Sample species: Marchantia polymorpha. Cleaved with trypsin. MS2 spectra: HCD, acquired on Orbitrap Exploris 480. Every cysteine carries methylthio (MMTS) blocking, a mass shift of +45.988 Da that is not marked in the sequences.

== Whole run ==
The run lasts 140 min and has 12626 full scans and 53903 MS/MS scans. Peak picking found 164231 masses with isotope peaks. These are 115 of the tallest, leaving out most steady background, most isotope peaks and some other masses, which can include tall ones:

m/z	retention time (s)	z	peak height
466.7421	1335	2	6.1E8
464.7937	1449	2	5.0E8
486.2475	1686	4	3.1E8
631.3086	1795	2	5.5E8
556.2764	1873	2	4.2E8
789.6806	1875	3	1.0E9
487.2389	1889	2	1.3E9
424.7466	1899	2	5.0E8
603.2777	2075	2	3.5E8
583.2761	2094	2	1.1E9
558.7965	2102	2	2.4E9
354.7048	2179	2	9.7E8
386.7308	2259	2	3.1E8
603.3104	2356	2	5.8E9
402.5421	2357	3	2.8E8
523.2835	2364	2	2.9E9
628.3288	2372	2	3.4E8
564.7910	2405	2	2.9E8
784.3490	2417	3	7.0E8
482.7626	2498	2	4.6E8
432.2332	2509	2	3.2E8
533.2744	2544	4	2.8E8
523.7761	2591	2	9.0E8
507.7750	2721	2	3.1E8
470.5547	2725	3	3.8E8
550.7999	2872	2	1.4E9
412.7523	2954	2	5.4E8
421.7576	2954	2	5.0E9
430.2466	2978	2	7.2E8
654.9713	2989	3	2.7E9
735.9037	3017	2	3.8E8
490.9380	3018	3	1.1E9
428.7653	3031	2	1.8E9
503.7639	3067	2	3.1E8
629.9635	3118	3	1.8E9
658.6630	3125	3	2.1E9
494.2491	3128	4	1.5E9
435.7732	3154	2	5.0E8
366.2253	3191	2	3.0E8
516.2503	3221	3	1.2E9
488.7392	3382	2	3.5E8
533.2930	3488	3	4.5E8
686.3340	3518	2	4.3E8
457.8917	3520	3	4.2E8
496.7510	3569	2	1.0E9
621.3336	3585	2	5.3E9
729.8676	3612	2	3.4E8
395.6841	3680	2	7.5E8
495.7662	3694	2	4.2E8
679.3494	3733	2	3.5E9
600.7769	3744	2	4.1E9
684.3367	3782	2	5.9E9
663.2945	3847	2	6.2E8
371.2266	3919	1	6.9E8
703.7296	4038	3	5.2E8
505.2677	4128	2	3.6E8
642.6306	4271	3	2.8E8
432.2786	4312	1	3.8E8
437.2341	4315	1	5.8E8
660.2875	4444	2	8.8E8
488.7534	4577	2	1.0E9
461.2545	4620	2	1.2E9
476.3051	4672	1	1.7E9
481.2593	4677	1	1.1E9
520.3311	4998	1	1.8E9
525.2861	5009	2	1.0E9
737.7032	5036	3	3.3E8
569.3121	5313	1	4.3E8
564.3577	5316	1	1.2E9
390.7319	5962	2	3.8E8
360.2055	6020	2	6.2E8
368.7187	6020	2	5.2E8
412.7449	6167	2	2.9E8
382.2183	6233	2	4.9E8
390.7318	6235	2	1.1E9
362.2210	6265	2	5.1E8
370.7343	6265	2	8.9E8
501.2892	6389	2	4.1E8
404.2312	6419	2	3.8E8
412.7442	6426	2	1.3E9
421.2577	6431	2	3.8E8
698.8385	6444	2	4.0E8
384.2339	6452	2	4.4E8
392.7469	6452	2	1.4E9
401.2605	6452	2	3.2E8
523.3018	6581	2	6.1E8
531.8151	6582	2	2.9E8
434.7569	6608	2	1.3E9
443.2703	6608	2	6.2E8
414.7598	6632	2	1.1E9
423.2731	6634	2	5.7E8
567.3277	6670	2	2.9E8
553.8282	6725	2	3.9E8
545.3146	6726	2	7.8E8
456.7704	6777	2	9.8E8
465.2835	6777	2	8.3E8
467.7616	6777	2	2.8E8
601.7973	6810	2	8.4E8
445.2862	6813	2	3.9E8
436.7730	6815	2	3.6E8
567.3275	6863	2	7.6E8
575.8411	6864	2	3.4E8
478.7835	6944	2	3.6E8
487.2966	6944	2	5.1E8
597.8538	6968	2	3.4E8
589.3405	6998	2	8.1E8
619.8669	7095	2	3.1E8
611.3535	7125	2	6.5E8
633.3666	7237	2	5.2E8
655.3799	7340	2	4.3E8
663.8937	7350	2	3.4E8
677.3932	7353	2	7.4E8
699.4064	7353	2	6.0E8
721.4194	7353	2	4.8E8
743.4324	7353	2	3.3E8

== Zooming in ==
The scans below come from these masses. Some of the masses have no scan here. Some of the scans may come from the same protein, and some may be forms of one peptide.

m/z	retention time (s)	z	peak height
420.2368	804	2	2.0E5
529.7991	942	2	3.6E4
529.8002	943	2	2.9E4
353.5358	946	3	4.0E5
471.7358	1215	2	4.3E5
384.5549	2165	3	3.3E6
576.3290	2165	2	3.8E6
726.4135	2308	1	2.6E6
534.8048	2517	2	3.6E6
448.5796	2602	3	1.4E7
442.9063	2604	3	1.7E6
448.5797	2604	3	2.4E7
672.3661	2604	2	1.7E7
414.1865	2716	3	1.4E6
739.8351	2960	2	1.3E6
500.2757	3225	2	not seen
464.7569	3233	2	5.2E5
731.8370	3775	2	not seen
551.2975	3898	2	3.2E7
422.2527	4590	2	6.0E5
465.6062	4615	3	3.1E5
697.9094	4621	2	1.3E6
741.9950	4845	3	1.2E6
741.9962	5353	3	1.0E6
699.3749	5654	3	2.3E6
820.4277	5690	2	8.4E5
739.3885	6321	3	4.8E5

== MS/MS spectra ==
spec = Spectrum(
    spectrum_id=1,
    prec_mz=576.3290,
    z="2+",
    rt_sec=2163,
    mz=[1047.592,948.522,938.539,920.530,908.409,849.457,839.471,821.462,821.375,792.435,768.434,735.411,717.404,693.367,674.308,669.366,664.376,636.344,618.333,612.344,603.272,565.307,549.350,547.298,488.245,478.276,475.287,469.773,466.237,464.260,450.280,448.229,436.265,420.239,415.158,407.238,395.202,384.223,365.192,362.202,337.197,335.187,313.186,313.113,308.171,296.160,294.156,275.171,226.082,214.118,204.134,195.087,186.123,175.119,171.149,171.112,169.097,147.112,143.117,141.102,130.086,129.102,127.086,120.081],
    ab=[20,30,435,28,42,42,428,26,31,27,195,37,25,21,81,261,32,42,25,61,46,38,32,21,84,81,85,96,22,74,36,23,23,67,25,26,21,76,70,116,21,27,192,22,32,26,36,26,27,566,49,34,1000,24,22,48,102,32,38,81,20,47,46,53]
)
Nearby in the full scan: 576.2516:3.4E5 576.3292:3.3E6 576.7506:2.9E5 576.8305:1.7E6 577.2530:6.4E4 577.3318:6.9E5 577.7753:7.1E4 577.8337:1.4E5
Fragment ions: 147.112 = y1, 204.134 = y2, 275.171 = y3, 362.202 = y4, 475.287 = y5, 612.344 = y6, 669.366 = y7, 335.187 = y7^2, 768.434 = y8, 839.471 = y9, 420.239 = y9^2, 938.539 = y10, 469.773 = y10^2, 214.118 = b2, 313.186 = b3, 384.223 = b4, 948.522 = b10, 129.102 = y1-H2O, 130.086 = y1-NH3, 821.462 = y9-H2O, 920.530 = y10-H2O, 296.160 = b3-NH3, 186.123 = a2, 143.117 = int. VA-CO, 171.112 = int. VA, 195.087 = int. GH, 294.156 = int. VGH, 308.171 = int. GHI, 365.192 = int. AVGH, 395.202 = int. GHIS, 407.238 = int. VGHI
Possible sequences:
- NVVAVGHISAGK (prob. 99%)
Source protein: dynamin GTPase (AXG93_1838s1110, A0A176WGT2)

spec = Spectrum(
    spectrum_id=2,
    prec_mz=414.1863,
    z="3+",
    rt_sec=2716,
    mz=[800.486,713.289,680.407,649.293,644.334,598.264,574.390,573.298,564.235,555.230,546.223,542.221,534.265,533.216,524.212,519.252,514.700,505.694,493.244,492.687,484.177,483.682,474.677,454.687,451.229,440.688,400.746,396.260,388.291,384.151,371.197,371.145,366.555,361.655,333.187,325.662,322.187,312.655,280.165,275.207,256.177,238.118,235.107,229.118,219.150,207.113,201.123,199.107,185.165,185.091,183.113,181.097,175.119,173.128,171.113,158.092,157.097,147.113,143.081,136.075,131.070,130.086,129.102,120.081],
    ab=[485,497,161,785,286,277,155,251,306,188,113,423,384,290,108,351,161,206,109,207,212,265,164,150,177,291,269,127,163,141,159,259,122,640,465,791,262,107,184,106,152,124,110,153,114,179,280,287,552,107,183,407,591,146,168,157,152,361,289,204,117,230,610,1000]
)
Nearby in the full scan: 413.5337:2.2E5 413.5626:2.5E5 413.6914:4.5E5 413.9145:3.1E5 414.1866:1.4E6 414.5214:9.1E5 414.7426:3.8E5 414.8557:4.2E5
Fragment ions: 175.119 = y1, 333.187 = y3, 519.252 = y5, 514.700 = y9^2, 564.235 = y10^2, 158.092 = y1-NH3, 384.151 = y7-H2O^2, 505.694 = y9-H2O^2, 555.230 = y10-H2O^2, 185.165 = a2
Possible sequences:
- LVQDLDGEGTR + a calcium ion in place of two protons (+37.947 Da) (site open) (prob. 90%)
Source protein: dynamin GTPase (AXG93_1838s1110, A0A176WGT2)

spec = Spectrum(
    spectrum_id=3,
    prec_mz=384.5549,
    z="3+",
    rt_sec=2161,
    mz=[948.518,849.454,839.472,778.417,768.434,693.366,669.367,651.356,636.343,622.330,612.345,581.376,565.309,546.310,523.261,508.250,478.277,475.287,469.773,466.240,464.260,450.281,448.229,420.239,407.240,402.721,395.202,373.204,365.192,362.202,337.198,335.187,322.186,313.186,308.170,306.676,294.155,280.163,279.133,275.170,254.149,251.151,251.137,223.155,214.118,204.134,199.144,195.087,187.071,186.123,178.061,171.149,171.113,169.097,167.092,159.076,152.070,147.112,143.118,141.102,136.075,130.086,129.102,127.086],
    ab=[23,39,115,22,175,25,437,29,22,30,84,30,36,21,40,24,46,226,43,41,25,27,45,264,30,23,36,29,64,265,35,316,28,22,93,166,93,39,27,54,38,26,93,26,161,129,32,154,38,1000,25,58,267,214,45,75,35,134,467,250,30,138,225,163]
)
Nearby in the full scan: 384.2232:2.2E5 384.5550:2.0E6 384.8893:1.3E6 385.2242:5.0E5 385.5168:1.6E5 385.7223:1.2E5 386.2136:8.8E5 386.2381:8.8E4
The same neutral mass as scan 1, in a different charge state and at about the same time. Recurring here: that scan's y5, y6, y7, y7^2, y8, y9, y9^2 and y10^2.
Fragment ions: 147.112 = y1, 204.134 = y2, 275.170 = y3, 362.202 = y4, 475.287 = y5, 612.345 = y6, 306.676 = y6^2, 669.367 = y7, 335.187 = y7^2, 768.434 = y8, 839.472 = y9, 420.239 = y9^2, 469.773 = y10^2, 214.118 = b2, 313.186 = b3, 948.518 = b10, 129.102 = y1-H2O, 130.086 = y1-NH3, 651.356 = y7-H2O, 186.123 = a2, 143.118 = int. VA-CO, 159.076 = int. SA, 167.092 = int. GH-CO, 171.113 = int. VA, 171.149 = int. VV-CO, 195.087 = int. GH, 199.144 = int. VV, 223.155 = int. HI-CO, 251.151 = int. HI, 294.155 = int. VGH, 308.170 = int. GHI, 365.192 = int. AVGH, 395.202 = int. GHIS, 407.240 = int. VGHI
Possible sequences:
- NVVAVGHISAGK (prob. 99%)
Source protein: dynamin GTPase (AXG93_1838s1110, A0A176WGT2)

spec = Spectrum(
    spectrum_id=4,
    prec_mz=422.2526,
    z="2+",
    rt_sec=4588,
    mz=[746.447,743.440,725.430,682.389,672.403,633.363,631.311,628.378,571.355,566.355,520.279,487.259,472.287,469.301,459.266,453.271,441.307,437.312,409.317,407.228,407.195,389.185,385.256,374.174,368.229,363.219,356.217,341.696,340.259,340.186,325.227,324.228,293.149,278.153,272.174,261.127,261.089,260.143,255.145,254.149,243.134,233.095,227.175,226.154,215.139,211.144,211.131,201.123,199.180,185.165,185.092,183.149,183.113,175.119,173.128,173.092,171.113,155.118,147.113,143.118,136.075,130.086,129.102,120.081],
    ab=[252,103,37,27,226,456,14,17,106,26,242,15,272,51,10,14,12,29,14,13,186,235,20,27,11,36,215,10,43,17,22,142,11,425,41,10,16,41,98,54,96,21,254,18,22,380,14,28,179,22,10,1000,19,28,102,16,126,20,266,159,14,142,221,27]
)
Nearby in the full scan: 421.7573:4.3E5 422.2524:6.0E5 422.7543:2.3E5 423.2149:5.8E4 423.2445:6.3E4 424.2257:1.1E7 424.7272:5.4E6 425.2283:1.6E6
Fragment ions: 147.113 = y1, 278.153 = y2, 407.195 = y3, 520.279 = y4, 633.363 = y5, 746.447 = y6, 211.144 = b2, 324.228 = b3, 437.312 = b4, 566.355 = b5, 129.102 = y1-H2O, 130.086 = y1-NH3, 260.143 = y2-H2O, 261.127 = y2-NH3, 389.185 = y3-H2O, 183.149 = a2, 409.317 = a4, 199.180 = int. II-CO, 215.139 = int. IE-CO, 227.175 = int. II, 233.095 = int. EM-CO, 243.134 = int. IE, 261.089 = int. EM, 340.259 = int. III, 356.217 = int. IIE, 374.174 = int. IEM, 469.301 = int. IIIE, 487.259 = int. IIEM
Possible sequences:
- PIIIEMK (prob. 99%)
Source protein: dynamin GTPase (AXG93_1838s1110, A0A176WGT2)

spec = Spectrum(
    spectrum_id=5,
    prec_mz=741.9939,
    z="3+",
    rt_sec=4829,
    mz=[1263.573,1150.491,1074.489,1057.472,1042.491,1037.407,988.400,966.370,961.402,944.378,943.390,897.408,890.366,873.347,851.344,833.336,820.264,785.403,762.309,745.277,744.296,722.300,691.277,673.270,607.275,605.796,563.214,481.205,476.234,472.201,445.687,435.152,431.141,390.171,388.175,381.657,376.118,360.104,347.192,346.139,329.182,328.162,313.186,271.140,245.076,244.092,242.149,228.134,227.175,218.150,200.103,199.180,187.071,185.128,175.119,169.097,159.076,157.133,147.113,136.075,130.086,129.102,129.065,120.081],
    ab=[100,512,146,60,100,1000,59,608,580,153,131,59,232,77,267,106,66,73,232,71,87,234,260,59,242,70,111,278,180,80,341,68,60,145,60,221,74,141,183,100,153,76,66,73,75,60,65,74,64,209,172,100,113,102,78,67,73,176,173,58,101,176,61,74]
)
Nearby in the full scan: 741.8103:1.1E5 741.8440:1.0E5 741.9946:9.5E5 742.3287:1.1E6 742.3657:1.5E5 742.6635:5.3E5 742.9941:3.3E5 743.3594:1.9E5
Fragment ions: 147.113 = y1, 218.150 = y2, 347.192 = y3, 476.234 = y4, 607.275 = y5, 722.300 = y6, 851.344 = y7, 966.370 = y8, 1037.407 = y9, 1150.491 = y10, 1263.573 = y11, 187.071 = b2, 435.152 = b4, 563.214 = b5, 691.277 = b6, 762.309 = b7, 890.366 = b8, 961.402 = b9, 1074.489 = b10, 129.102 = y1-H2O, 130.086 = y1-NH3, 329.182 = y3-H2O, 833.336 = y7-H2O, 744.296 = b7-H2O, 745.277 = b7-NH3, 873.347 = b8-NH3, 897.408 = b9-CH4SO, 943.390 = b9-H2O, 944.378 = b9-NH3, 159.076 = a2, 157.133 = int. AL-CO, 185.128 = int. AL, 199.180 = int. LL-CO, 200.103 = int. QA, 227.175 = int. LL, 245.076 = int. DE, 271.140 = int. AQA, 313.186 = int. QAL, 328.162 = int. QQA, 360.104 = int. DED, 376.118 = int. EDM, 431.141 = int. ADED
Possible sequences:
- ADTM(+15.99)QQAQALLADEDMEEAK (prob. 99%)
Source protein: dynamin GTPase (AXG93_1838s1110, A0A176WGT2)

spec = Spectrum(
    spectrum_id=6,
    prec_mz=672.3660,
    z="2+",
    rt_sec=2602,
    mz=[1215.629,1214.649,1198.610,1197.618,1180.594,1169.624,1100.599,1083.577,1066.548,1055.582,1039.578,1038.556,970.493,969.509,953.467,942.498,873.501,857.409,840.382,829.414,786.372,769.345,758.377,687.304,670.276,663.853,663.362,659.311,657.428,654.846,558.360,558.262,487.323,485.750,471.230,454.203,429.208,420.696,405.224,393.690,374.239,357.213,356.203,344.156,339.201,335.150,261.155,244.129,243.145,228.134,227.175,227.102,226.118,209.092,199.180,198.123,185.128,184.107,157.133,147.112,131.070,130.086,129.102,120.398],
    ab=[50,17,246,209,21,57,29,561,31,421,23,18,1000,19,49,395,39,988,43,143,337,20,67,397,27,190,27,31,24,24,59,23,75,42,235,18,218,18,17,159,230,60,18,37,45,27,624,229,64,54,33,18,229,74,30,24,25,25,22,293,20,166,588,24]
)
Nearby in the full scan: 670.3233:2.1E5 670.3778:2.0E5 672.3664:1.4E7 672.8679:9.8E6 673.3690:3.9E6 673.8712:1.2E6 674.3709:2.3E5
Fragment ions: 147.112 = y1, 261.155 = y2, 374.239 = y3, 487.323 = y4, 558.360 = y5, 657.428 = y6, 873.501 = y8, 356.203 = b3, 471.230 = b4, 558.262 = b5, 687.304 = b6, 344.156 = b6^2, 786.372 = b7, 393.690 = b7^2, 857.409 = b8, 429.208 = b8^2, 970.493 = b9, 485.750 = b9^2, 1083.577 = b10, 1197.618 = b11, 129.102 = y1-H2O, 130.086 = y1-NH3, 243.145 = y2-H2O, 244.129 = y2-NH3, 357.213 = y3-NH3, 1169.624 = y11-H2O, 454.203 = b4-NH3, 670.276 = b6-NH3, 335.150 = b6-H2O^2, 769.345 = b7-NH3, 840.382 = b8-NH3, 420.696 = b8-NH3^2, 953.467 = b9-NH3, 1066.548 = b10-NH3, 1180.594 = b11-NH3, 659.311 = a6, 758.377 = a7, 829.414 = a8, 942.498 = a9, 1055.582 = a10, 663.362 = prec-H2O^2, 663.853 = prec-NH3^2, 157.133 = int. AL-CO, 185.128 = int. AL, 199.180 = int. LL-CO, 227.175 = int. LL, 228.134 = int. LN
Possible sequences:
- RAQDSEVALLNK (prob. 99%)
Source protein: dynamin GTPase (AXG93_1838s1110, A0A176WGT2)

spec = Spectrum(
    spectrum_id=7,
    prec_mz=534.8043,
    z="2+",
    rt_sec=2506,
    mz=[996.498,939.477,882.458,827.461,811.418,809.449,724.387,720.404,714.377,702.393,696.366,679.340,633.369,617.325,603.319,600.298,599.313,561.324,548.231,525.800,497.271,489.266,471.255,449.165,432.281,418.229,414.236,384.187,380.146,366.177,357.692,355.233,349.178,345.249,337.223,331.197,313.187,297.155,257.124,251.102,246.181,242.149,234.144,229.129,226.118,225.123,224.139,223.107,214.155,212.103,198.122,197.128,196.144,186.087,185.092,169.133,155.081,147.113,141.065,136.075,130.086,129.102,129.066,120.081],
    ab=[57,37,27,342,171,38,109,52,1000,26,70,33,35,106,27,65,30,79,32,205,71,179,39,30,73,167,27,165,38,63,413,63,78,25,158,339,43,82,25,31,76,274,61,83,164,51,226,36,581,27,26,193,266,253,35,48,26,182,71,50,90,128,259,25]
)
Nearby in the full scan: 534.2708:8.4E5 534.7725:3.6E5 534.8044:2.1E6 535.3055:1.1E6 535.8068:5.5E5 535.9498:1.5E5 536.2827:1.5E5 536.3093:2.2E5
Fragment ions: 147.113 = y1, 234.144 = y2, 331.197 = y3, 418.229 = y4, 489.266 = y5, 617.325 = y6, 714.377 = y7, 357.692 = y7^2, 827.461 = y8, 414.236 = y8^2, 242.149 = b2, 355.233 = b3, 129.102 = y1-H2O, 130.086 = y1-NH3, 313.187 = y3-H2O, 471.255 = y5-H2O, 599.313 = y6-H2O, 600.298 = y6-NH3, 696.366 = y7-H2O, 349.178 = y7-NH3^2, 809.449 = y8-H2O, 224.139 = b2-H2O, 225.123 = b2-NH3, 337.223 = b3-H2O, 633.369 = b6-H2O, 720.404 = b7-H2O, 214.155 = a2, 525.800 = prec-H2O^2, 185.092 = int. SP, 198.122 = int. PQ-CO, 226.118 = int. PQ, 297.155 = int. PQA, 384.187 = int. PQAS
Possible sequences:
- QILPQASPSK (prob. 99%)
Source protein: dynamin GTPase (AXG93_1838s1110, A0A176WGT2)
Likely co-fragmented peptide: AGGASYESVVK/2 at m/z 534.27, with 129.066 = b2, 186.087 = b3, 246.181 = y2, 257.124 = b4, 345.249 = y3, 432.281 = y4, 561.324 = y5, 724.387 = y6, 811.418 = y7, 882.458 = y8, 939.477 = y9, 996.498 = y10

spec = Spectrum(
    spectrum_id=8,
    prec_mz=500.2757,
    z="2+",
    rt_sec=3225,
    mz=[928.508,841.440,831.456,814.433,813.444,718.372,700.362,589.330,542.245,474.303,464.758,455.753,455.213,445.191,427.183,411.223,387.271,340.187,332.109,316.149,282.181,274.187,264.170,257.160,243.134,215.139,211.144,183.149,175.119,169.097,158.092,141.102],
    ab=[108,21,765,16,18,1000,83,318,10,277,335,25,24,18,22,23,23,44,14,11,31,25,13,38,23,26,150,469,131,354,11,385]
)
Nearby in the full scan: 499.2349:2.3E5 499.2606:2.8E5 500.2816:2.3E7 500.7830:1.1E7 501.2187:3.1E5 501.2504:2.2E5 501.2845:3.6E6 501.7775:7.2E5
Fragment ions: 175.119 = y1, 274.187 = y2, 387.271 = y3, 474.303 = y4, 589.330 = y5, 718.372 = y6, 831.456 = y7, 928.508 = y8, 464.758 = y8^2, 169.097 = b2, 282.181 = b3, 411.223 = b4, 158.092 = y1-NH3, 257.160 = y2-NH3, 700.362 = y6-H2O, 813.444 = y7-H2O, 814.433 = y7-NH3, 455.753 = y8-H2O^2, 264.170 = b3-H2O, 141.102 = a2, 183.149 = int. PI-CO, 211.144 = int. PI, 215.139 = int. IE-CO, 243.134 = int. IE, 316.149 = int. DSI, 332.109 = int. EDS, 340.187 = int. PIE, 445.191 = int. IEDS, 455.213 = int. PIED, 542.245 = int. PIEDS
Possible sequences:
- APIEDSIVR (prob. 99%)
Source protein: dynamin GTPase (AXG93_1838s1110, A0A176WGT2)

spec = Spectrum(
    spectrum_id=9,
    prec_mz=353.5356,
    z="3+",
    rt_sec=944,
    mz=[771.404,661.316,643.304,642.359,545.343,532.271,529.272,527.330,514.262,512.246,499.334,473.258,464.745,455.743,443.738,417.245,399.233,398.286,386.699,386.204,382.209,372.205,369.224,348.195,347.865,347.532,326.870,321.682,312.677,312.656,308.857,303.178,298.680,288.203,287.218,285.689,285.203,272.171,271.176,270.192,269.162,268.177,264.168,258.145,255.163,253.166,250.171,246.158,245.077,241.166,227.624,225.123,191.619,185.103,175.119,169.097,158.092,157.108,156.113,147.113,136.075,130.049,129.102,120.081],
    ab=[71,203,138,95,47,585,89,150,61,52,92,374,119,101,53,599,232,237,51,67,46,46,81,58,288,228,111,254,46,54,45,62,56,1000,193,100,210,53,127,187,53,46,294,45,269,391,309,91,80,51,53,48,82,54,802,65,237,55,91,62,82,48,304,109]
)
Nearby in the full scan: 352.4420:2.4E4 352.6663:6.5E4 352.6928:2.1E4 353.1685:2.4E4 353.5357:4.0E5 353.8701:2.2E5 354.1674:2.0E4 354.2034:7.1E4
Fragment ions: 175.119 = y1, 288.203 = y2, 417.245 = y3, 532.271 = y4, 661.316 = y5, 473.258 = y7^2, 270.192 = b2, 398.286 = b3, 527.330 = b4, 264.168 = b4^2, 642.359 = b5, 321.682 = b5^2, 771.404 = b6, 386.204 = b6^2, 157.108 = y1-H2O, 158.092 = y1-NH3, 271.176 = y2-NH3, 399.233 = y3-H2O, 514.262 = y4-H2O, 643.304 = y5-H2O, 386.699 = y6-NH3^2, 464.745 = y7-NH3^2, 253.166 = b2-NH3, 255.163 = b4-H2O^2, 312.677 = b5-H2O^2, 499.334 = a4, 347.532 = prec-H2O^3, 347.865 = prec-NH3^3, 245.077 = int. ED, 258.145 = int. KE, 285.203 = int. RK, 529.272 = int. RKED
Possible sequences:
- LRKEDELR (prob. 99%)
Source protein: dynamin GTPase (AXG93_1838s1110, A0A176WGT2)

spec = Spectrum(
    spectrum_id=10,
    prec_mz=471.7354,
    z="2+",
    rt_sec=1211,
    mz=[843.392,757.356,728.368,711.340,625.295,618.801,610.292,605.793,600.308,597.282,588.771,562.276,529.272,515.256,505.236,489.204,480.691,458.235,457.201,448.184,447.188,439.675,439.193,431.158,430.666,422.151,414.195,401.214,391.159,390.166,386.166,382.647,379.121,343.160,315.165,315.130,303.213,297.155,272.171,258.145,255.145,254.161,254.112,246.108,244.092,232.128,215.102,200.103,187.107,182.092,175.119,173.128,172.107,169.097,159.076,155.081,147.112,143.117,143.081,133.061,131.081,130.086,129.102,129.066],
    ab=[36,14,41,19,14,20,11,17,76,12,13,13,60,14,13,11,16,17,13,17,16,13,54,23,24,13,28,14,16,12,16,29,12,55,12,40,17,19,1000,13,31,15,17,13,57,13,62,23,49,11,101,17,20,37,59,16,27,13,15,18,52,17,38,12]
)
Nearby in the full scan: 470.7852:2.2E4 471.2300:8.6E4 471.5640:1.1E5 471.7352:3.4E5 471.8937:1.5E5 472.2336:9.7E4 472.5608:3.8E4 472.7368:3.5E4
Fragment ions: 175.119 = y1, 272.171 = y2, 458.235 = y4, 529.272 = y5, 600.308 = y6, 728.368 = y7, 843.392 = y8, 215.102 = b2, 343.160 = b3, 414.195 = b4, 254.161 = y2-H2O, 255.145 = y2-NH3, 711.340 = y7-NH3, 187.107 = a2, 315.165 = a3, 143.081 = int. AA, 172.107 = int. QA-CO, 200.103 = int. QA, 244.092 = int. DQ, 315.130 = int. DQA, 386.166 = int. DQAA
Possible sequences:
- VDQAAADPR (prob. 99%)
Source protein: dynamin GTPase (AXG93_1838s1110, A0A176WGT2)

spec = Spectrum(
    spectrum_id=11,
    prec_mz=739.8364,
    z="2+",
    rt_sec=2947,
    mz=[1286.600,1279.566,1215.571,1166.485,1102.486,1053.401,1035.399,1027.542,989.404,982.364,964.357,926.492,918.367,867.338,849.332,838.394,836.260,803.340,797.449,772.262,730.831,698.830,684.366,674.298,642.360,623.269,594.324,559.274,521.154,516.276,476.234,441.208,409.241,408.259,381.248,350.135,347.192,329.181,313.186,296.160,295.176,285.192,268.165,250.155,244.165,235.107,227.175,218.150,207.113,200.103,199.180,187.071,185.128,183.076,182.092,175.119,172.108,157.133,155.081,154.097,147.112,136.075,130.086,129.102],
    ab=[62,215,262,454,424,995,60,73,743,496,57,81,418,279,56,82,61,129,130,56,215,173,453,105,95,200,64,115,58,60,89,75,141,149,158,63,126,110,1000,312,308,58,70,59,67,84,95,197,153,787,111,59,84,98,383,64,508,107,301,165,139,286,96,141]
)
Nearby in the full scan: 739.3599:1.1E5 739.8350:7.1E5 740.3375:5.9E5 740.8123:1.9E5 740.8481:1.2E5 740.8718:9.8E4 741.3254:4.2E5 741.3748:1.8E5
Compared with scan 5, this peptide measures about 745.30 Da lighter. Shared peaks include that scan's y1, y2, y3 and y4.
Fragment ions: 147.112 = y1, 218.150 = y2, 347.192 = y3, 476.234 = y4, 623.269 = y5, 867.338 = y7, 982.364 = y8, 1053.401 = y9, 1166.485 = y10, 1279.566 = y11, 200.103 = b2, 313.186 = b3, 129.102 = y1-H2O, 130.086 = y1-NH3, 329.181 = y3-H2O, 559.274 = y5-CH4SO, 674.298 = y6-CH4SO, 803.340 = y7-CH4SO, 849.332 = y7-H2O, 918.367 = y8-CH4SO, 964.357 = y8-H2O, 989.404 = y9-CH4SO, 1035.399 = y9-H2O, 1102.486 = y10-CH4SO, 1215.571 = y11-CH4SO, 1286.600 = y12-CH4SO, 182.092 = b2-H2O, 183.076 = b2-NH3, 295.176 = b3-H2O, 296.160 = b3-NH3, 408.259 = b4-H2O, 409.241 = b4-NH3, 594.324 = b6-H2O, 838.394 = b8-H2O, 172.108 = a2, 285.192 = a3, 730.831 = prec-H2O^2, 157.133 = int. AL-CO, 185.128 = int. AL, 187.071 = int. AD, 199.180 = int. LL-CO, 227.175 = int. LL, 521.154 = int. EDM(+15.99)E
Possible sequences:
- QALLADEDM(+15.99)EEAK (prob. 99%)
Source protein: dynamin GTPase (AXG93_1838s1110, A0A176WGT2)

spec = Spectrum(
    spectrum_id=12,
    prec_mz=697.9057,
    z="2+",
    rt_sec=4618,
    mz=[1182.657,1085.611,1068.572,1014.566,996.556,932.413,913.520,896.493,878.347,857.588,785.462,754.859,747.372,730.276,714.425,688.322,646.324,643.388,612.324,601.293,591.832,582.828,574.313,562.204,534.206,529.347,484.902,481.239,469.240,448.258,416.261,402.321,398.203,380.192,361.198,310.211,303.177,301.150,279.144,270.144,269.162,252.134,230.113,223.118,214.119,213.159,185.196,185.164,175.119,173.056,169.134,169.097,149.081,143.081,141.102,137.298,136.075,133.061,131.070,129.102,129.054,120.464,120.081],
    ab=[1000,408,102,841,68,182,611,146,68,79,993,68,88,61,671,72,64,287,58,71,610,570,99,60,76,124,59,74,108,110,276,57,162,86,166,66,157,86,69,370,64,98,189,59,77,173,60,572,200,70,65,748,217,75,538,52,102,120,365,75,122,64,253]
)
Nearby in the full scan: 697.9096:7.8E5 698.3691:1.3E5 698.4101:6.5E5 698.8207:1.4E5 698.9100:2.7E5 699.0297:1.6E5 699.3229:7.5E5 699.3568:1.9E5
Fragment ions: 175.119 = y1, 303.177 = y3, 416.261 = y4, 529.347 = y5, 643.388 = y6, 714.425 = y7, 785.462 = y8, 913.520 = y9, 1014.566 = y10, 1085.611 = y11, 1182.657 = y12, 591.832 = y12^2, 213.159 = b2, 310.211 = b3, 896.493 = y9-NH3, 996.556 = y10-H2O, 1068.572 = y11-NH3, 582.828 = y12-H2O^2, 185.164 = a2, 141.102 = int. PA-CO, 143.081 = int. AA, 169.097 = int. PA, 230.113 = int. TQ, 252.134 = int. PAT-H2O, 270.144 = int. PAT, 301.150 = int. ATQ, 398.203 = int. PATQ, 469.240 = int. PATQA
Possible sequences:
- VIPATQAANILGAR (prob. 99%)
Source protein: dynamin GTPase (AXG93_1838s1110, A0A176WGT2)

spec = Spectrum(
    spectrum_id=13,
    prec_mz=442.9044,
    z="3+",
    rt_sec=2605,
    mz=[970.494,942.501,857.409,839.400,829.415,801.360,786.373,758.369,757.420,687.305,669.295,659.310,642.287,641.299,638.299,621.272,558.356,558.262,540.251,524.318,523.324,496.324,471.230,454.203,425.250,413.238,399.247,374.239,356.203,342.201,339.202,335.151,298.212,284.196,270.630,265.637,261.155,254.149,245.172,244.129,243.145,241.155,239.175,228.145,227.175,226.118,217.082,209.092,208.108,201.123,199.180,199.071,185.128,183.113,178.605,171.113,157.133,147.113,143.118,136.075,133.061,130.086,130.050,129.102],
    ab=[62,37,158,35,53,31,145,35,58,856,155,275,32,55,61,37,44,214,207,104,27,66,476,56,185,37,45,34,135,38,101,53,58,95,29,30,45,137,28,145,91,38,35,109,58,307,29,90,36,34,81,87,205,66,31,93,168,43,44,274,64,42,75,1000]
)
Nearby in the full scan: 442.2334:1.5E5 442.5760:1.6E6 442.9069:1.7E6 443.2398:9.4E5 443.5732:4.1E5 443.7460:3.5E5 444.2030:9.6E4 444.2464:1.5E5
Compared with scan 6, the neutral mass is about 17.03 Da lighter. Shared peaks include that scan's b3, b4, b5, b6, b7, b8, b9 and y1. Shifted by that mass: that scan's y2 to 244.129.
Fragment ions: 147.113 = y1, 244.129 = y2, 228.145 = b2, 356.203 = b3, 178.605 = b3^2, 471.230 = b4, 558.262 = b5, 687.305 = b6, 786.373 = b7, 857.409 = b8, 970.494 = b9, 129.102 = y1-H2O, 130.086 = y1-NH3, 226.118 = y2-H2O, 339.202 = y3-H2O, 454.203 = b4-NH3, 540.251 = b5-H2O, 270.630 = b5-H2O^2, 669.295 = b6-H2O, 335.151 = b6-H2O^2, 839.400 = b8-H2O, 659.310 = a6, 829.415 = a8, 942.501 = a9, 143.118 = int. VA-CO, 157.133 = int. AL-CO, 171.113 = int. VA, 185.128 = int. AL, 199.071 = int. SE-H2O, 199.180 = int. LL-CO, 217.082 = int. SE, 227.175 = int. LL, 284.196 = int. VAL, 298.212 = int. ALL, 413.238 = int. EVAL
Possible sequences:
- RAQDSEVALLN(-17.03)K (prob. 50%)
- none of these (prob. 50%)
Source protein: dynamin GTPase (AXG93_1838s1110, A0A176WGT2), if the peptide is right

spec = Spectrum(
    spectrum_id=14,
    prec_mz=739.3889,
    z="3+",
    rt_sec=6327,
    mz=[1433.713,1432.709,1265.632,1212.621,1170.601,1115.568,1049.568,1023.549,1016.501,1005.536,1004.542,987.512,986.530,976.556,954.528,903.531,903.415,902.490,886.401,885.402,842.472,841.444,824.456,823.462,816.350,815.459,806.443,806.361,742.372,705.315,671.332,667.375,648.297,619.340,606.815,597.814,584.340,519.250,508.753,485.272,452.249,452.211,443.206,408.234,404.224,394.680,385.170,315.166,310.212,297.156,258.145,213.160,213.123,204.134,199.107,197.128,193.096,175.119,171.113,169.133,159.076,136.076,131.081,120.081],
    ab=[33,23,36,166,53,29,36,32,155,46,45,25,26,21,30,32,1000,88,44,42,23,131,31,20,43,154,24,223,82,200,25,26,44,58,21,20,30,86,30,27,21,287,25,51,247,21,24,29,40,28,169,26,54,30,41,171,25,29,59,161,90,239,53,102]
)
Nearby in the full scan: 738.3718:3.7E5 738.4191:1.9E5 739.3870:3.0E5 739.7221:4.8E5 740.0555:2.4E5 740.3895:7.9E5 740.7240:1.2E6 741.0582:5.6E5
Fragment ions: 175.119 = y1, 404.224 = y4, 519.250 = y5, 648.297 = y6, 705.315 = y7, 806.361 = y8, 903.415 = y9, 452.211 = y9^2, 1016.501 = y10, 508.753 = y10^2, 1115.568 = y11, 1212.621 = y12, 606.815 = y12^2, 1432.709 = y14, 159.076 = b2, 258.145 = b3, 485.272 = b5, 1004.542 = b10, 394.680 = y8-H2O^2, 885.402 = y9-H2O, 443.206 = y9-H2O^2, 597.814 = y12-H2O^2, 667.375 = b7-H2O, 823.462 = b9-H2O, 824.456 = b9-NH3, 986.530 = b10-H2O, 987.512 = b10-NH3, 131.081 = a2, 169.133 = int. PV-CO, 171.113 = int. AV, 197.128 = int. PV, 199.107 = int. PT, 213.160 = int. VL, 297.156 = int. LNS-H2O, 310.212 = int. PVL, 315.166 = int. LNS, 385.170 = int. PTGE, 136.076 = immonium Y, 886.401 = y9-H2O+i, 1433.713 = y14+i
Possible sequences:
- SAVLNSLVGYPVLPTGEN(+0.98)GATR (prob. 99%)
Source protein: dynamin GTPase (AXG93_1838s1110, A0A176WGT2)

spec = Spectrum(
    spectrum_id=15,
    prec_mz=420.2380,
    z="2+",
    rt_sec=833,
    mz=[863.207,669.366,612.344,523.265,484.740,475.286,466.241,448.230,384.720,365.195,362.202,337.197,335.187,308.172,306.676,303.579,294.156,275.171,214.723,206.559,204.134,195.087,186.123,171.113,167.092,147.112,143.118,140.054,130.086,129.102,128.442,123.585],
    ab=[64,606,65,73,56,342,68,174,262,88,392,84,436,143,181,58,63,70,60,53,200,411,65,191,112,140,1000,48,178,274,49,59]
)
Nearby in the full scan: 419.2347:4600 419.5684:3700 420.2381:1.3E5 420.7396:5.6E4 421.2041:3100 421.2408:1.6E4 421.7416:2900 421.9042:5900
Relative to scan 3, the neutral mass is about 312.18 Da lighter. The peaks in common include that scan's y2, y3, y4, y5, y6, y6^2, y7 and y7^2.
Fragment ions: 147.112 = y1, 204.134 = y2, 275.171 = y3, 362.202 = y4, 475.286 = y5, 612.344 = y6, 306.676 = y6^2, 669.366 = y7, 335.187 = y7^2, 384.720 = y8^2, 171.113 = b2, 365.195 = b4, 129.102 = y1-H2O, 130.086 = y1-NH3, 186.123 = y2-H2O, 143.118 = a2, 337.197 = a4, 167.092 = int. GH-CO, 195.087 = int. GH, 294.156 = int. VGH, 308.172 = int. GHI
Possible sequences:
- AVGHISAGK (prob. 99%)
Source protein: dynamin GTPase (AXG93_1838s1110, A0A176WGT2)

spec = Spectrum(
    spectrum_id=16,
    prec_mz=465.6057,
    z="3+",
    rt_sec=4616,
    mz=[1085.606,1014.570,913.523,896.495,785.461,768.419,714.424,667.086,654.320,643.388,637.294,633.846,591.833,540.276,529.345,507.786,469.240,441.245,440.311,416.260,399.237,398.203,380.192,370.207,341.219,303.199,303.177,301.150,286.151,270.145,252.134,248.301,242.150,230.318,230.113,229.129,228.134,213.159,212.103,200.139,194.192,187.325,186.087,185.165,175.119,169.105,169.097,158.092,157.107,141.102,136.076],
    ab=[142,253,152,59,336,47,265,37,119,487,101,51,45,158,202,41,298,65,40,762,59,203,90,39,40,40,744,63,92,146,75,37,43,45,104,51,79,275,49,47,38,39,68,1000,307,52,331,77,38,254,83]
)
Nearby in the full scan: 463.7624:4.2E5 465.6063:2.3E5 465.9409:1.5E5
Same neutral mass as scan 12, at another charge and at about the same time. The peaks in common include that scan's y5, y6, y7, y8, y9, y10, y11 and y12^2.
Fragment ions: 175.119 = y1, 303.177 = y3, 416.260 = y4, 529.345 = y5, 643.388 = y6, 714.424 = y7, 785.461 = y8, 913.523 = y9, 1014.570 = y10, 507.786 = y10^2, 1085.606 = y11, 591.833 = y12^2, 213.159 = b2, 157.107 = y1-H2O, 158.092 = y1-NH3, 229.129 = y2-NH3, 286.151 = y3-NH3, 399.237 = y4-NH3, 896.495 = y9-NH3, 185.165 = a2, 141.102 = int. PA-CO, 169.097 = int. PA, 186.087 = int. AN, 200.139 = int. NI-CO, 212.103 = int. TQ-H2O, 228.134 = int. NI, 230.113 = int. TQ, 242.150 = int. LGA, 252.134 = int. PAT-H2O, 270.145 = int. PAT, 301.150 = int. ATQ, 341.219 = int. NIL, 370.207 = int. AANI, 398.203 = int. PATQ, 469.240 = int. PATQA, 540.276 = int. PATQAA
Possible sequences:
- VIPATQAANILGAR (prob. 99%)
Source protein: dynamin GTPase (AXG93_1838s1110, A0A176WGT2)

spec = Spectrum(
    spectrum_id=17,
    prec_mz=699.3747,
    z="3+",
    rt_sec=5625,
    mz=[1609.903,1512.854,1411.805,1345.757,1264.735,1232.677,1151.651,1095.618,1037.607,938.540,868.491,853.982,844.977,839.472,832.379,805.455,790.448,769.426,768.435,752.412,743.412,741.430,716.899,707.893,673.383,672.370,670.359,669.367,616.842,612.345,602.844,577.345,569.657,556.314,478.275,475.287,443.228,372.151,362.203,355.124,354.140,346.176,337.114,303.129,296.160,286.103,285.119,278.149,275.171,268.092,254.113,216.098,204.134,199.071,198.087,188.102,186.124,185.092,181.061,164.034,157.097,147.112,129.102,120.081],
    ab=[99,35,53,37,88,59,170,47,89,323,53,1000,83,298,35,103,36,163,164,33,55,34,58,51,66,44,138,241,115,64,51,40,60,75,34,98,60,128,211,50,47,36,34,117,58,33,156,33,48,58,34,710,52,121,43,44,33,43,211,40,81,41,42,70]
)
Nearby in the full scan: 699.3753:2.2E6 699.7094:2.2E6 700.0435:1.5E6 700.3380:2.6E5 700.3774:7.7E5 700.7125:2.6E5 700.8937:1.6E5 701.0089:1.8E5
Compared with scan 1, the neutral mass is about 944.46 Da heavier. Recurring here: that scan's y3, y4, y5, y6, y7, y8, y9 and y10.
Fragment ions: 147.112 = y1, 204.134 = y2, 275.171 = y3, 362.203 = y4, 475.287 = y5, 612.345 = y6, 669.367 = y7, 768.435 = y8, 839.472 = y9, 938.540 = y10, 1037.607 = y11, 1151.651 = y12, 1264.735 = y13, 1411.805 = y14, 1512.854 = y15, 1609.903 = y16, 805.455 = y16^2, 853.982 = y17^2, 670.359 = y20^3, 216.098 = b2, 303.129 = b3, 832.379 = b8, 129.102 = y1-H2O, 186.124 = y2-H2O, 844.977 = y17-H2O^2, 198.087 = b2-H2O, 199.071 = b2-NH3, 285.119 = b3-H2O, 286.103 = b3-NH3, 372.151 = b4-H2O, 188.102 = a2, 157.097 = int. VG, 185.092 = int. SP, 278.149 = int. PPT-H2O, 296.160 = int. PPT, 346.176 = int. PTF, 443.228 = int. PPTF, 556.314 = int. PPTFL, 672.370 = int. PTFLNV, 120.081 = immonium F
Possible sequences:
- SQSSPPTFLNVVAVGHISAGK (prob. 99%)
Source protein: dynamin GTPase (AXG93_1838s1110, A0A176WGT2)

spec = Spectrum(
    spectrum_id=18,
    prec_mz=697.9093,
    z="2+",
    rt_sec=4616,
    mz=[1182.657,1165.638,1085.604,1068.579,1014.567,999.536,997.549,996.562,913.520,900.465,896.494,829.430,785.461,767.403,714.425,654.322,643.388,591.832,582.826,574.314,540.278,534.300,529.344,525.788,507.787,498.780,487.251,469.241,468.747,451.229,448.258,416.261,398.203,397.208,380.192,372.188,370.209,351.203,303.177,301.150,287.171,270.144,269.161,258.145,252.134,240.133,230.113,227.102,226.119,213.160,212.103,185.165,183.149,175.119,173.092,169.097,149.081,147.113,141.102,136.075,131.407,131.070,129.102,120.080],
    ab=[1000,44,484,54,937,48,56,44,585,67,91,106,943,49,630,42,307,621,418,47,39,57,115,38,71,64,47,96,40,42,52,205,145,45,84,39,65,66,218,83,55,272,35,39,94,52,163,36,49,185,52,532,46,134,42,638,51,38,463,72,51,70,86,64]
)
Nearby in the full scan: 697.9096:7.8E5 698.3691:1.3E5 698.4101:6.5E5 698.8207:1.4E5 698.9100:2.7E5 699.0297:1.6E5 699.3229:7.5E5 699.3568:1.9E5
Same precursor as scan 12 and at about the same time. The peaks in common include scan 12's y6, y7, y8, y9, y10, y11, y12 and y12^2.
Fragment ions: 175.119 = y1, 303.177 = y3, 416.261 = y4, 529.344 = y5, 643.388 = y6, 714.425 = y7, 785.461 = y8, 913.520 = y9, 1014.567 = y10, 507.787 = y10^2, 1085.604 = y11, 1182.657 = y12, 591.832 = y12^2, 213.160 = b2, 896.494 = y9-NH3, 996.562 = y10-H2O, 997.549 = y10-NH3, 498.780 = y10-H2O^2, 1068.579 = y11-NH3, 534.300 = y11-H2O^2, 1165.638 = y12-NH3, 582.826 = y12-H2O^2, 185.165 = a2, 141.102 = int. PA-CO, 169.097 = int. PA, 173.092 = int. AT, 212.103 = int. TQ-H2O, 230.113 = int. TQ, 252.134 = int. PAT-H2O, 270.144 = int. PAT, 301.150 = int. ATQ, 370.209 = int. AANI, 372.188 = int. ATQA, 398.203 = int. PATQ, 469.241 = int. PATQA, 540.278 = int. PATQAA
Possible sequences:
- VIPATQAANILGAR (prob. 99%)
Source protein: dynamin GTPase (AXG93_1838s1110, A0A176WGT2)

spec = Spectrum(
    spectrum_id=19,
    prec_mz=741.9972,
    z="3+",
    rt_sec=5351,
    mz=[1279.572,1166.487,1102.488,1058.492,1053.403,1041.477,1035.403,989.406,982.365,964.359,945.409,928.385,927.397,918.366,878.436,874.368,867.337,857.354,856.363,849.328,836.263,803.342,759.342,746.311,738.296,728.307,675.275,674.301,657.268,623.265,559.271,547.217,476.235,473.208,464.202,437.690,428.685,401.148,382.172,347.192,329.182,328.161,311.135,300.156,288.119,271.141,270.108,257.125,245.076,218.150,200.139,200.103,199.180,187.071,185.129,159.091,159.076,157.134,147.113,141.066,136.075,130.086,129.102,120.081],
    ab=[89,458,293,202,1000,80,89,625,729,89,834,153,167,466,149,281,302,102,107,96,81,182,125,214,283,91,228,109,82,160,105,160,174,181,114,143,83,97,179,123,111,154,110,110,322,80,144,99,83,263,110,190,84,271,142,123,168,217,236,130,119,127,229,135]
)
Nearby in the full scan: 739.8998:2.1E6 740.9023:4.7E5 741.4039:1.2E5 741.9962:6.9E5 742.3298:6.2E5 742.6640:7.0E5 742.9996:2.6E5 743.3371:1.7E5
Same precursor as scan 5, but 9 min later. A modification may sit on another residue here, which would move the fragments between the two sites. Shared peaks include scan 5's b2, y1, y2, y3 and y4.
Fragment ions: 147.113 = y1, 218.150 = y2, 347.192 = y3, 476.235 = y4, 623.265 = y5, 738.296 = y6, 867.337 = y7, 982.365 = y8, 1053.403 = y9, 1166.487 = y10, 1279.572 = y11, 187.071 = b2, 288.119 = b3, 547.217 = b5, 675.275 = b6, 746.311 = b7, 874.368 = b8, 945.409 = b9, 1058.492 = b10, 129.102 = y1-H2O, 130.086 = y1-NH3, 200.139 = y2-H2O, 329.182 = y3-H2O, 559.271 = y5-CH4SO, 674.301 = y6-CH4SO, 803.342 = y7-CH4SO, 849.328 = y7-H2O, 918.366 = y8-CH4SO, 964.359 = y8-H2O, 989.406 = y9-CH4SO, 1102.488 = y10-CH4SO, 270.108 = b3-H2O, 401.148 = b4-H2O, 657.268 = b6-H2O, 728.307 = b7-H2O, 856.363 = b8-H2O, 927.397 = b9-H2O, 928.385 = b9-NH3, 159.076 = a2, 157.134 = int. AL-CO, 185.129 = int. AL, 200.103 = int. QA, 245.076 = int. DE, 257.125 = int. QQ, 271.141 = int. AQA, 300.156 = int. LAD, 328.161 = int. QQA
Possible sequences:
- ADTMQQAQALLADEDM(+15.99)EEAK (prob. 99%)
Source protein: dynamin GTPase (AXG93_1838s1110, A0A176WGT2)

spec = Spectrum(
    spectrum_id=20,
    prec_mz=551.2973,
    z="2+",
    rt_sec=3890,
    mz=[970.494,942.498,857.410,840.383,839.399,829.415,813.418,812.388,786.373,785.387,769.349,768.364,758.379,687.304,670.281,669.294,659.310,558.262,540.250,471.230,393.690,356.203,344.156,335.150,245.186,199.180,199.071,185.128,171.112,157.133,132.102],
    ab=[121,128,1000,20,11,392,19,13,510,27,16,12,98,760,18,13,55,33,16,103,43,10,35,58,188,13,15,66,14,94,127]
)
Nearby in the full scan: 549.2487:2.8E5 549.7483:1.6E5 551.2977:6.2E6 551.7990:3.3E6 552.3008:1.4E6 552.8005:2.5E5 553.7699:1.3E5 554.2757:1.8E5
Against scan 6, the neutral mass is about 242.14 Da lighter. Recurring here: scan 6's b4, b5, b6, b6^2, b7, b7^2, b8 and b9. Shifted by that mass: scan 6's y3 to 132.102 (y1 here), y4 to 245.186 (y2 here).
Fragment ions: 132.102 = y1, 245.186 = y2, 356.203 = b3, 471.230 = b4, 558.262 = b5, 687.304 = b6, 344.156 = b6^2, 786.373 = b7, 393.690 = b7^2, 857.410 = b8, 970.494 = b9, 540.250 = b5-H2O, 669.294 = b6-H2O, 670.281 = b6-NH3, 335.150 = b6-H2O^2, 768.364 = b7-H2O, 769.349 = b7-NH3, 839.399 = b8-H2O, 840.383 = b8-NH3, 659.310 = a6, 758.379 = a7, 829.415 = a8, 942.498 = a9, 157.133 = int. AL-CO, 171.112 = int. VA, 185.128 = int. AL
Possible sequences:
- RAQDSEVALL (prob. 99%)
Source protein: dynamin GTPase (AXG93_1838s1110, A0A176WGT2)

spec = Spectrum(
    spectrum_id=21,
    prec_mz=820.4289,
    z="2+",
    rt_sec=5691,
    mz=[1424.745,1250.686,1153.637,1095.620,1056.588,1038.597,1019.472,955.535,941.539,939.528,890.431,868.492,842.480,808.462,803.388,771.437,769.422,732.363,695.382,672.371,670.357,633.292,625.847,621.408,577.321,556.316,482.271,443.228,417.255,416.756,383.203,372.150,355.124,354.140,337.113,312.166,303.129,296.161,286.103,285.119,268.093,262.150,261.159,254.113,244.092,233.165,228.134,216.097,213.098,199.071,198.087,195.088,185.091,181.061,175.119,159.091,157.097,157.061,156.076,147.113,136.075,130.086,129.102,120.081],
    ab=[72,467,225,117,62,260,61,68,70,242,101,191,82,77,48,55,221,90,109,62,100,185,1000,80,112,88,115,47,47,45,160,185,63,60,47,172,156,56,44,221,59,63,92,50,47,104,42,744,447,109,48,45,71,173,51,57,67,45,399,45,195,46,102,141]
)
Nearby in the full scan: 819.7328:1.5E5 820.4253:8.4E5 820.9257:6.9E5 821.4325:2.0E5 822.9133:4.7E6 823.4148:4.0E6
Relative to scan 17, the neutral mass is about 456.26 Da lighter. Recurring here: scan 17's b2 and b3. Moved by the same mass: scan 17's y8 to 312.166 (y3 here), y9 to 383.203 (y4 here), y10 to 482.271 (y5 here), y12 to 695.382 (y7 here), y13 to 808.462 (y8 here).
Fragment ions: 156.076 = y1, 213.098 = y2, 312.166 = y3, 383.203 = y4, 482.271 = y5, 695.382 = y7, 808.462 = y8, 955.535 = y9, 1056.588 = y10, 1153.637 = y11, 577.321 = y11^2, 1250.686 = y12, 625.847 = y12^2, 1424.745 = y14, 216.097 = b2, 303.129 = b3, 195.088 = y2-H2O, 198.087 = b2-H2O, 199.071 = b2-NH3, 285.119 = b3-H2O, 286.103 = b3-NH3, 372.150 = b4-H2O, 129.102 = int. VG-CO, 157.097 = int. VG, 185.091 = int. SP, 228.134 = int. LN, 233.165 = int. FL-CO, 261.159 = int. FL, 296.161 = int. PPT, 443.228 = int. PPTF, 556.316 = int. PPTFL, 670.357 = int. PPTFLN, 672.371 = int. PTFLNV, 120.081 = immonium F
Possible sequences:
- SQSSPPTFLNVVAVGH (prob. 90%)
Source protein: dynamin GTPase (AXG93_1838s1110, A0A176WGT2)

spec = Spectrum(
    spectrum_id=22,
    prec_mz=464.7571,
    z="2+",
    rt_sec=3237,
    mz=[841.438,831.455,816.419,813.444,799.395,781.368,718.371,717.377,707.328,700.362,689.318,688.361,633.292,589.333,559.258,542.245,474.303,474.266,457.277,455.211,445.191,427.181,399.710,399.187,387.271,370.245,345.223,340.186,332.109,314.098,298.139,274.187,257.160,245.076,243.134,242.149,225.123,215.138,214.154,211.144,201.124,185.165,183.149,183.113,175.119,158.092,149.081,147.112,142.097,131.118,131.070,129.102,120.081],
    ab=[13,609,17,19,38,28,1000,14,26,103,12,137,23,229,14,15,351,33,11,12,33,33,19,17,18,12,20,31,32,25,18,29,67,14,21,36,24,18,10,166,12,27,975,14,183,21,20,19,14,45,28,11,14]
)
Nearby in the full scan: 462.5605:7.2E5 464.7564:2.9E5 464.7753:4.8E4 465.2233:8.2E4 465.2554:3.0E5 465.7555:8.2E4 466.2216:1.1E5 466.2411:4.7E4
Against scan 8, this peptide measures about 71.04 Da lighter. Shared peaks include scan 8's y1, y2, y3, y4, y5, y6 and y7. Moved by the same mass: scan 8's b3 to 211.144 (b2 here), b4 to 340.186 (b3 here).
Fragment ions: 175.119 = y1, 274.187 = y2, 387.271 = y3, 474.303 = y4, 589.333 = y5, 718.371 = y6, 831.455 = y7, 211.144 = b2, 340.186 = b3, 455.211 = b4, 542.245 = b5, 158.092 = y1-NH3, 257.160 = y2-NH3, 370.245 = y3-NH3, 457.277 = y4-NH3, 700.362 = y6-H2O, 813.444 = y7-H2O, 183.149 = a2, 183.113 = int. SI-H2O, 201.124 = int. SI, 215.138 = int. IE-CO, 225.123 = int. IE-H2O, 243.134 = int. IE, 245.076 = int. ED, 314.098 = int. EDS-H2O, 332.109 = int. EDS, 445.191 = int. IEDS
Possible sequences:
- PIEDSIVR (prob. 99%)
Source protein: dynamin GTPase (AXG93_1838s1110, A0A176WGT2)

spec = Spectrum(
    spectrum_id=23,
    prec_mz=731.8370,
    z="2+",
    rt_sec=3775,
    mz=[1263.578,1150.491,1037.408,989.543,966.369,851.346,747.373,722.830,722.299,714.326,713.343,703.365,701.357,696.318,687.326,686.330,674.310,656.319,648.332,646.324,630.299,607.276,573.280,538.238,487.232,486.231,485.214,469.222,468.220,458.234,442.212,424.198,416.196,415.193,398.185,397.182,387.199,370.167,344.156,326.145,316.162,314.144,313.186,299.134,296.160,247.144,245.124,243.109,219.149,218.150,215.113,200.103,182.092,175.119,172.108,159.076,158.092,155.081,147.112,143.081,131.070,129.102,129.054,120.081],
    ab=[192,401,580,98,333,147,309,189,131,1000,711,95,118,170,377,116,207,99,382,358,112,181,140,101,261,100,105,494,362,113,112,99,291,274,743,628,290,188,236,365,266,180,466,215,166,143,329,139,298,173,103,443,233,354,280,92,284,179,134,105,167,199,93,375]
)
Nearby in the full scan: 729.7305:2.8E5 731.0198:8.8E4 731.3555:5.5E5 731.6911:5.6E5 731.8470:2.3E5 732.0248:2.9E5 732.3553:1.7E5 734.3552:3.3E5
Compared with scan 11, this peptide measures about 16.00 Da lighter. Recurring here: that scan's b2, b3, y1 and y2. Shifted by that mass: scan 11's y5 to 607.276, y7 to 851.346, y8 to 966.369, y9 to 1037.408, y10 to 1150.491.
Fragment ions: 147.112 = y1, 218.150 = y2, 607.276 = y5, 722.299 = y6, 851.346 = y7, 966.369 = y8, 1037.408 = y9, 1150.491 = y10, 1263.578 = y11, 200.103 = b2, 313.186 = b3, 129.102 = y1-H2O, 182.092 = b2-H2O, 296.160 = b3-NH3, 172.108 = a2, 722.830 = prec-H2O^2
Possible sequences:
- QALLADEDMEEAK (prob. 99%)
Source protein: dynamin GTPase (AXG93_1838s1110, A0A176WGT2)

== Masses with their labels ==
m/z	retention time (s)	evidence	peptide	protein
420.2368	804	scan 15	AVGHISAGK	dynamin GTPase (A0A176WGT2)
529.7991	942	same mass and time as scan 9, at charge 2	LRKEDELR	dynamin GTPase (A0A176WGT2)
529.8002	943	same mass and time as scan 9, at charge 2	LRKEDELR	dynamin GTPase (A0A176WGT2)
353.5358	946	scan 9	LRKEDELR	dynamin GTPase (A0A176WGT2)
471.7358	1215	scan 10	VDQAAADPR	dynamin GTPase (A0A176WGT2)
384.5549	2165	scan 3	NVVAVGHISAGK	dynamin GTPase (A0A176WGT2)
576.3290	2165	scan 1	NVVAVGHISAGK	dynamin GTPase (A0A176WGT2)
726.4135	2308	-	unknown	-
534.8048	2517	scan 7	QILPQASPSK	dynamin GTPase (A0A176WGT2)
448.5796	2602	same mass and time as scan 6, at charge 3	RAQDSEVALLNK	dynamin GTPase (A0A176WGT2)
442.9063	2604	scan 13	RAQDSEVALLN(-17.03)K (uncertain)	dynamin GTPase (A0A176WGT2), if the peptide is right
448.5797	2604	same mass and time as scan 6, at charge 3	RAQDSEVALLNK	dynamin GTPase (A0A176WGT2)
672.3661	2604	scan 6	RAQDSEVALLNK	dynamin GTPase (A0A176WGT2)
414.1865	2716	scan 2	LVQDLDGEGTR plus a calcium ion in place of two protons (+37.947 Da), site not determined	dynamin GTPase (A0A176WGT2)
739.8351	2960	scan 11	QALLADEDM(+15.99)EEAK	dynamin GTPase (A0A176WGT2)
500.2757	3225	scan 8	APIEDSIVR	dynamin GTPase (A0A176WGT2)
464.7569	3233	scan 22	PIEDSIVR	dynamin GTPase (A0A176WGT2)
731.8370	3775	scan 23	QALLADEDMEEAK	dynamin GTPase (A0A176WGT2)
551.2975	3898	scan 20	RAQDSEVALL	dynamin GTPase (A0A176WGT2)
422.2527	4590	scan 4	PIIIEMK	dynamin GTPase (A0A176WGT2)
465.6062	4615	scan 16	VIPATQAANILGAR	dynamin GTPase (A0A176WGT2)
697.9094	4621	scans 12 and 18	VIPATQAANILGAR	dynamin GTPase (A0A176WGT2)
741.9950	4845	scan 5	ADTM(+15.99)QQAQALLADEDMEEAK	dynamin GTPase (A0A176WGT2)
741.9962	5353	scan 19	ADTMQQAQALLADEDM(+15.99)EEAK	dynamin GTPase (A0A176WGT2)
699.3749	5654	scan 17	SQSSPPTFLNVVAVGHISAGK	dynamin GTPase (A0A176WGT2)
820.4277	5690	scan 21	SQSSPPTFLNVVAVGH	dynamin GTPase (A0A176WGT2)
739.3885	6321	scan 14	SAVLNSLVGYPVLPTGEN(+0.98)GATR	dynamin GTPase (A0A176WGT2)

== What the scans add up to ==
- Scans 1, 2, 3, 4, 5, 6, 7, 8, 9, 10, 11, 12, 14, 15, 16, 17, 18, 19, 20, 21, 22 and 23: 17 peptides of dynamin GTPase (AXG93_1838s1110, A0A176WGT2). These scans cover residues 8-70, 72-78, 151-159, 172-185, 189-199, 207-215, 273-282, 508-515 and 521-532 of its 955 residues. Scan 13 may belong here too.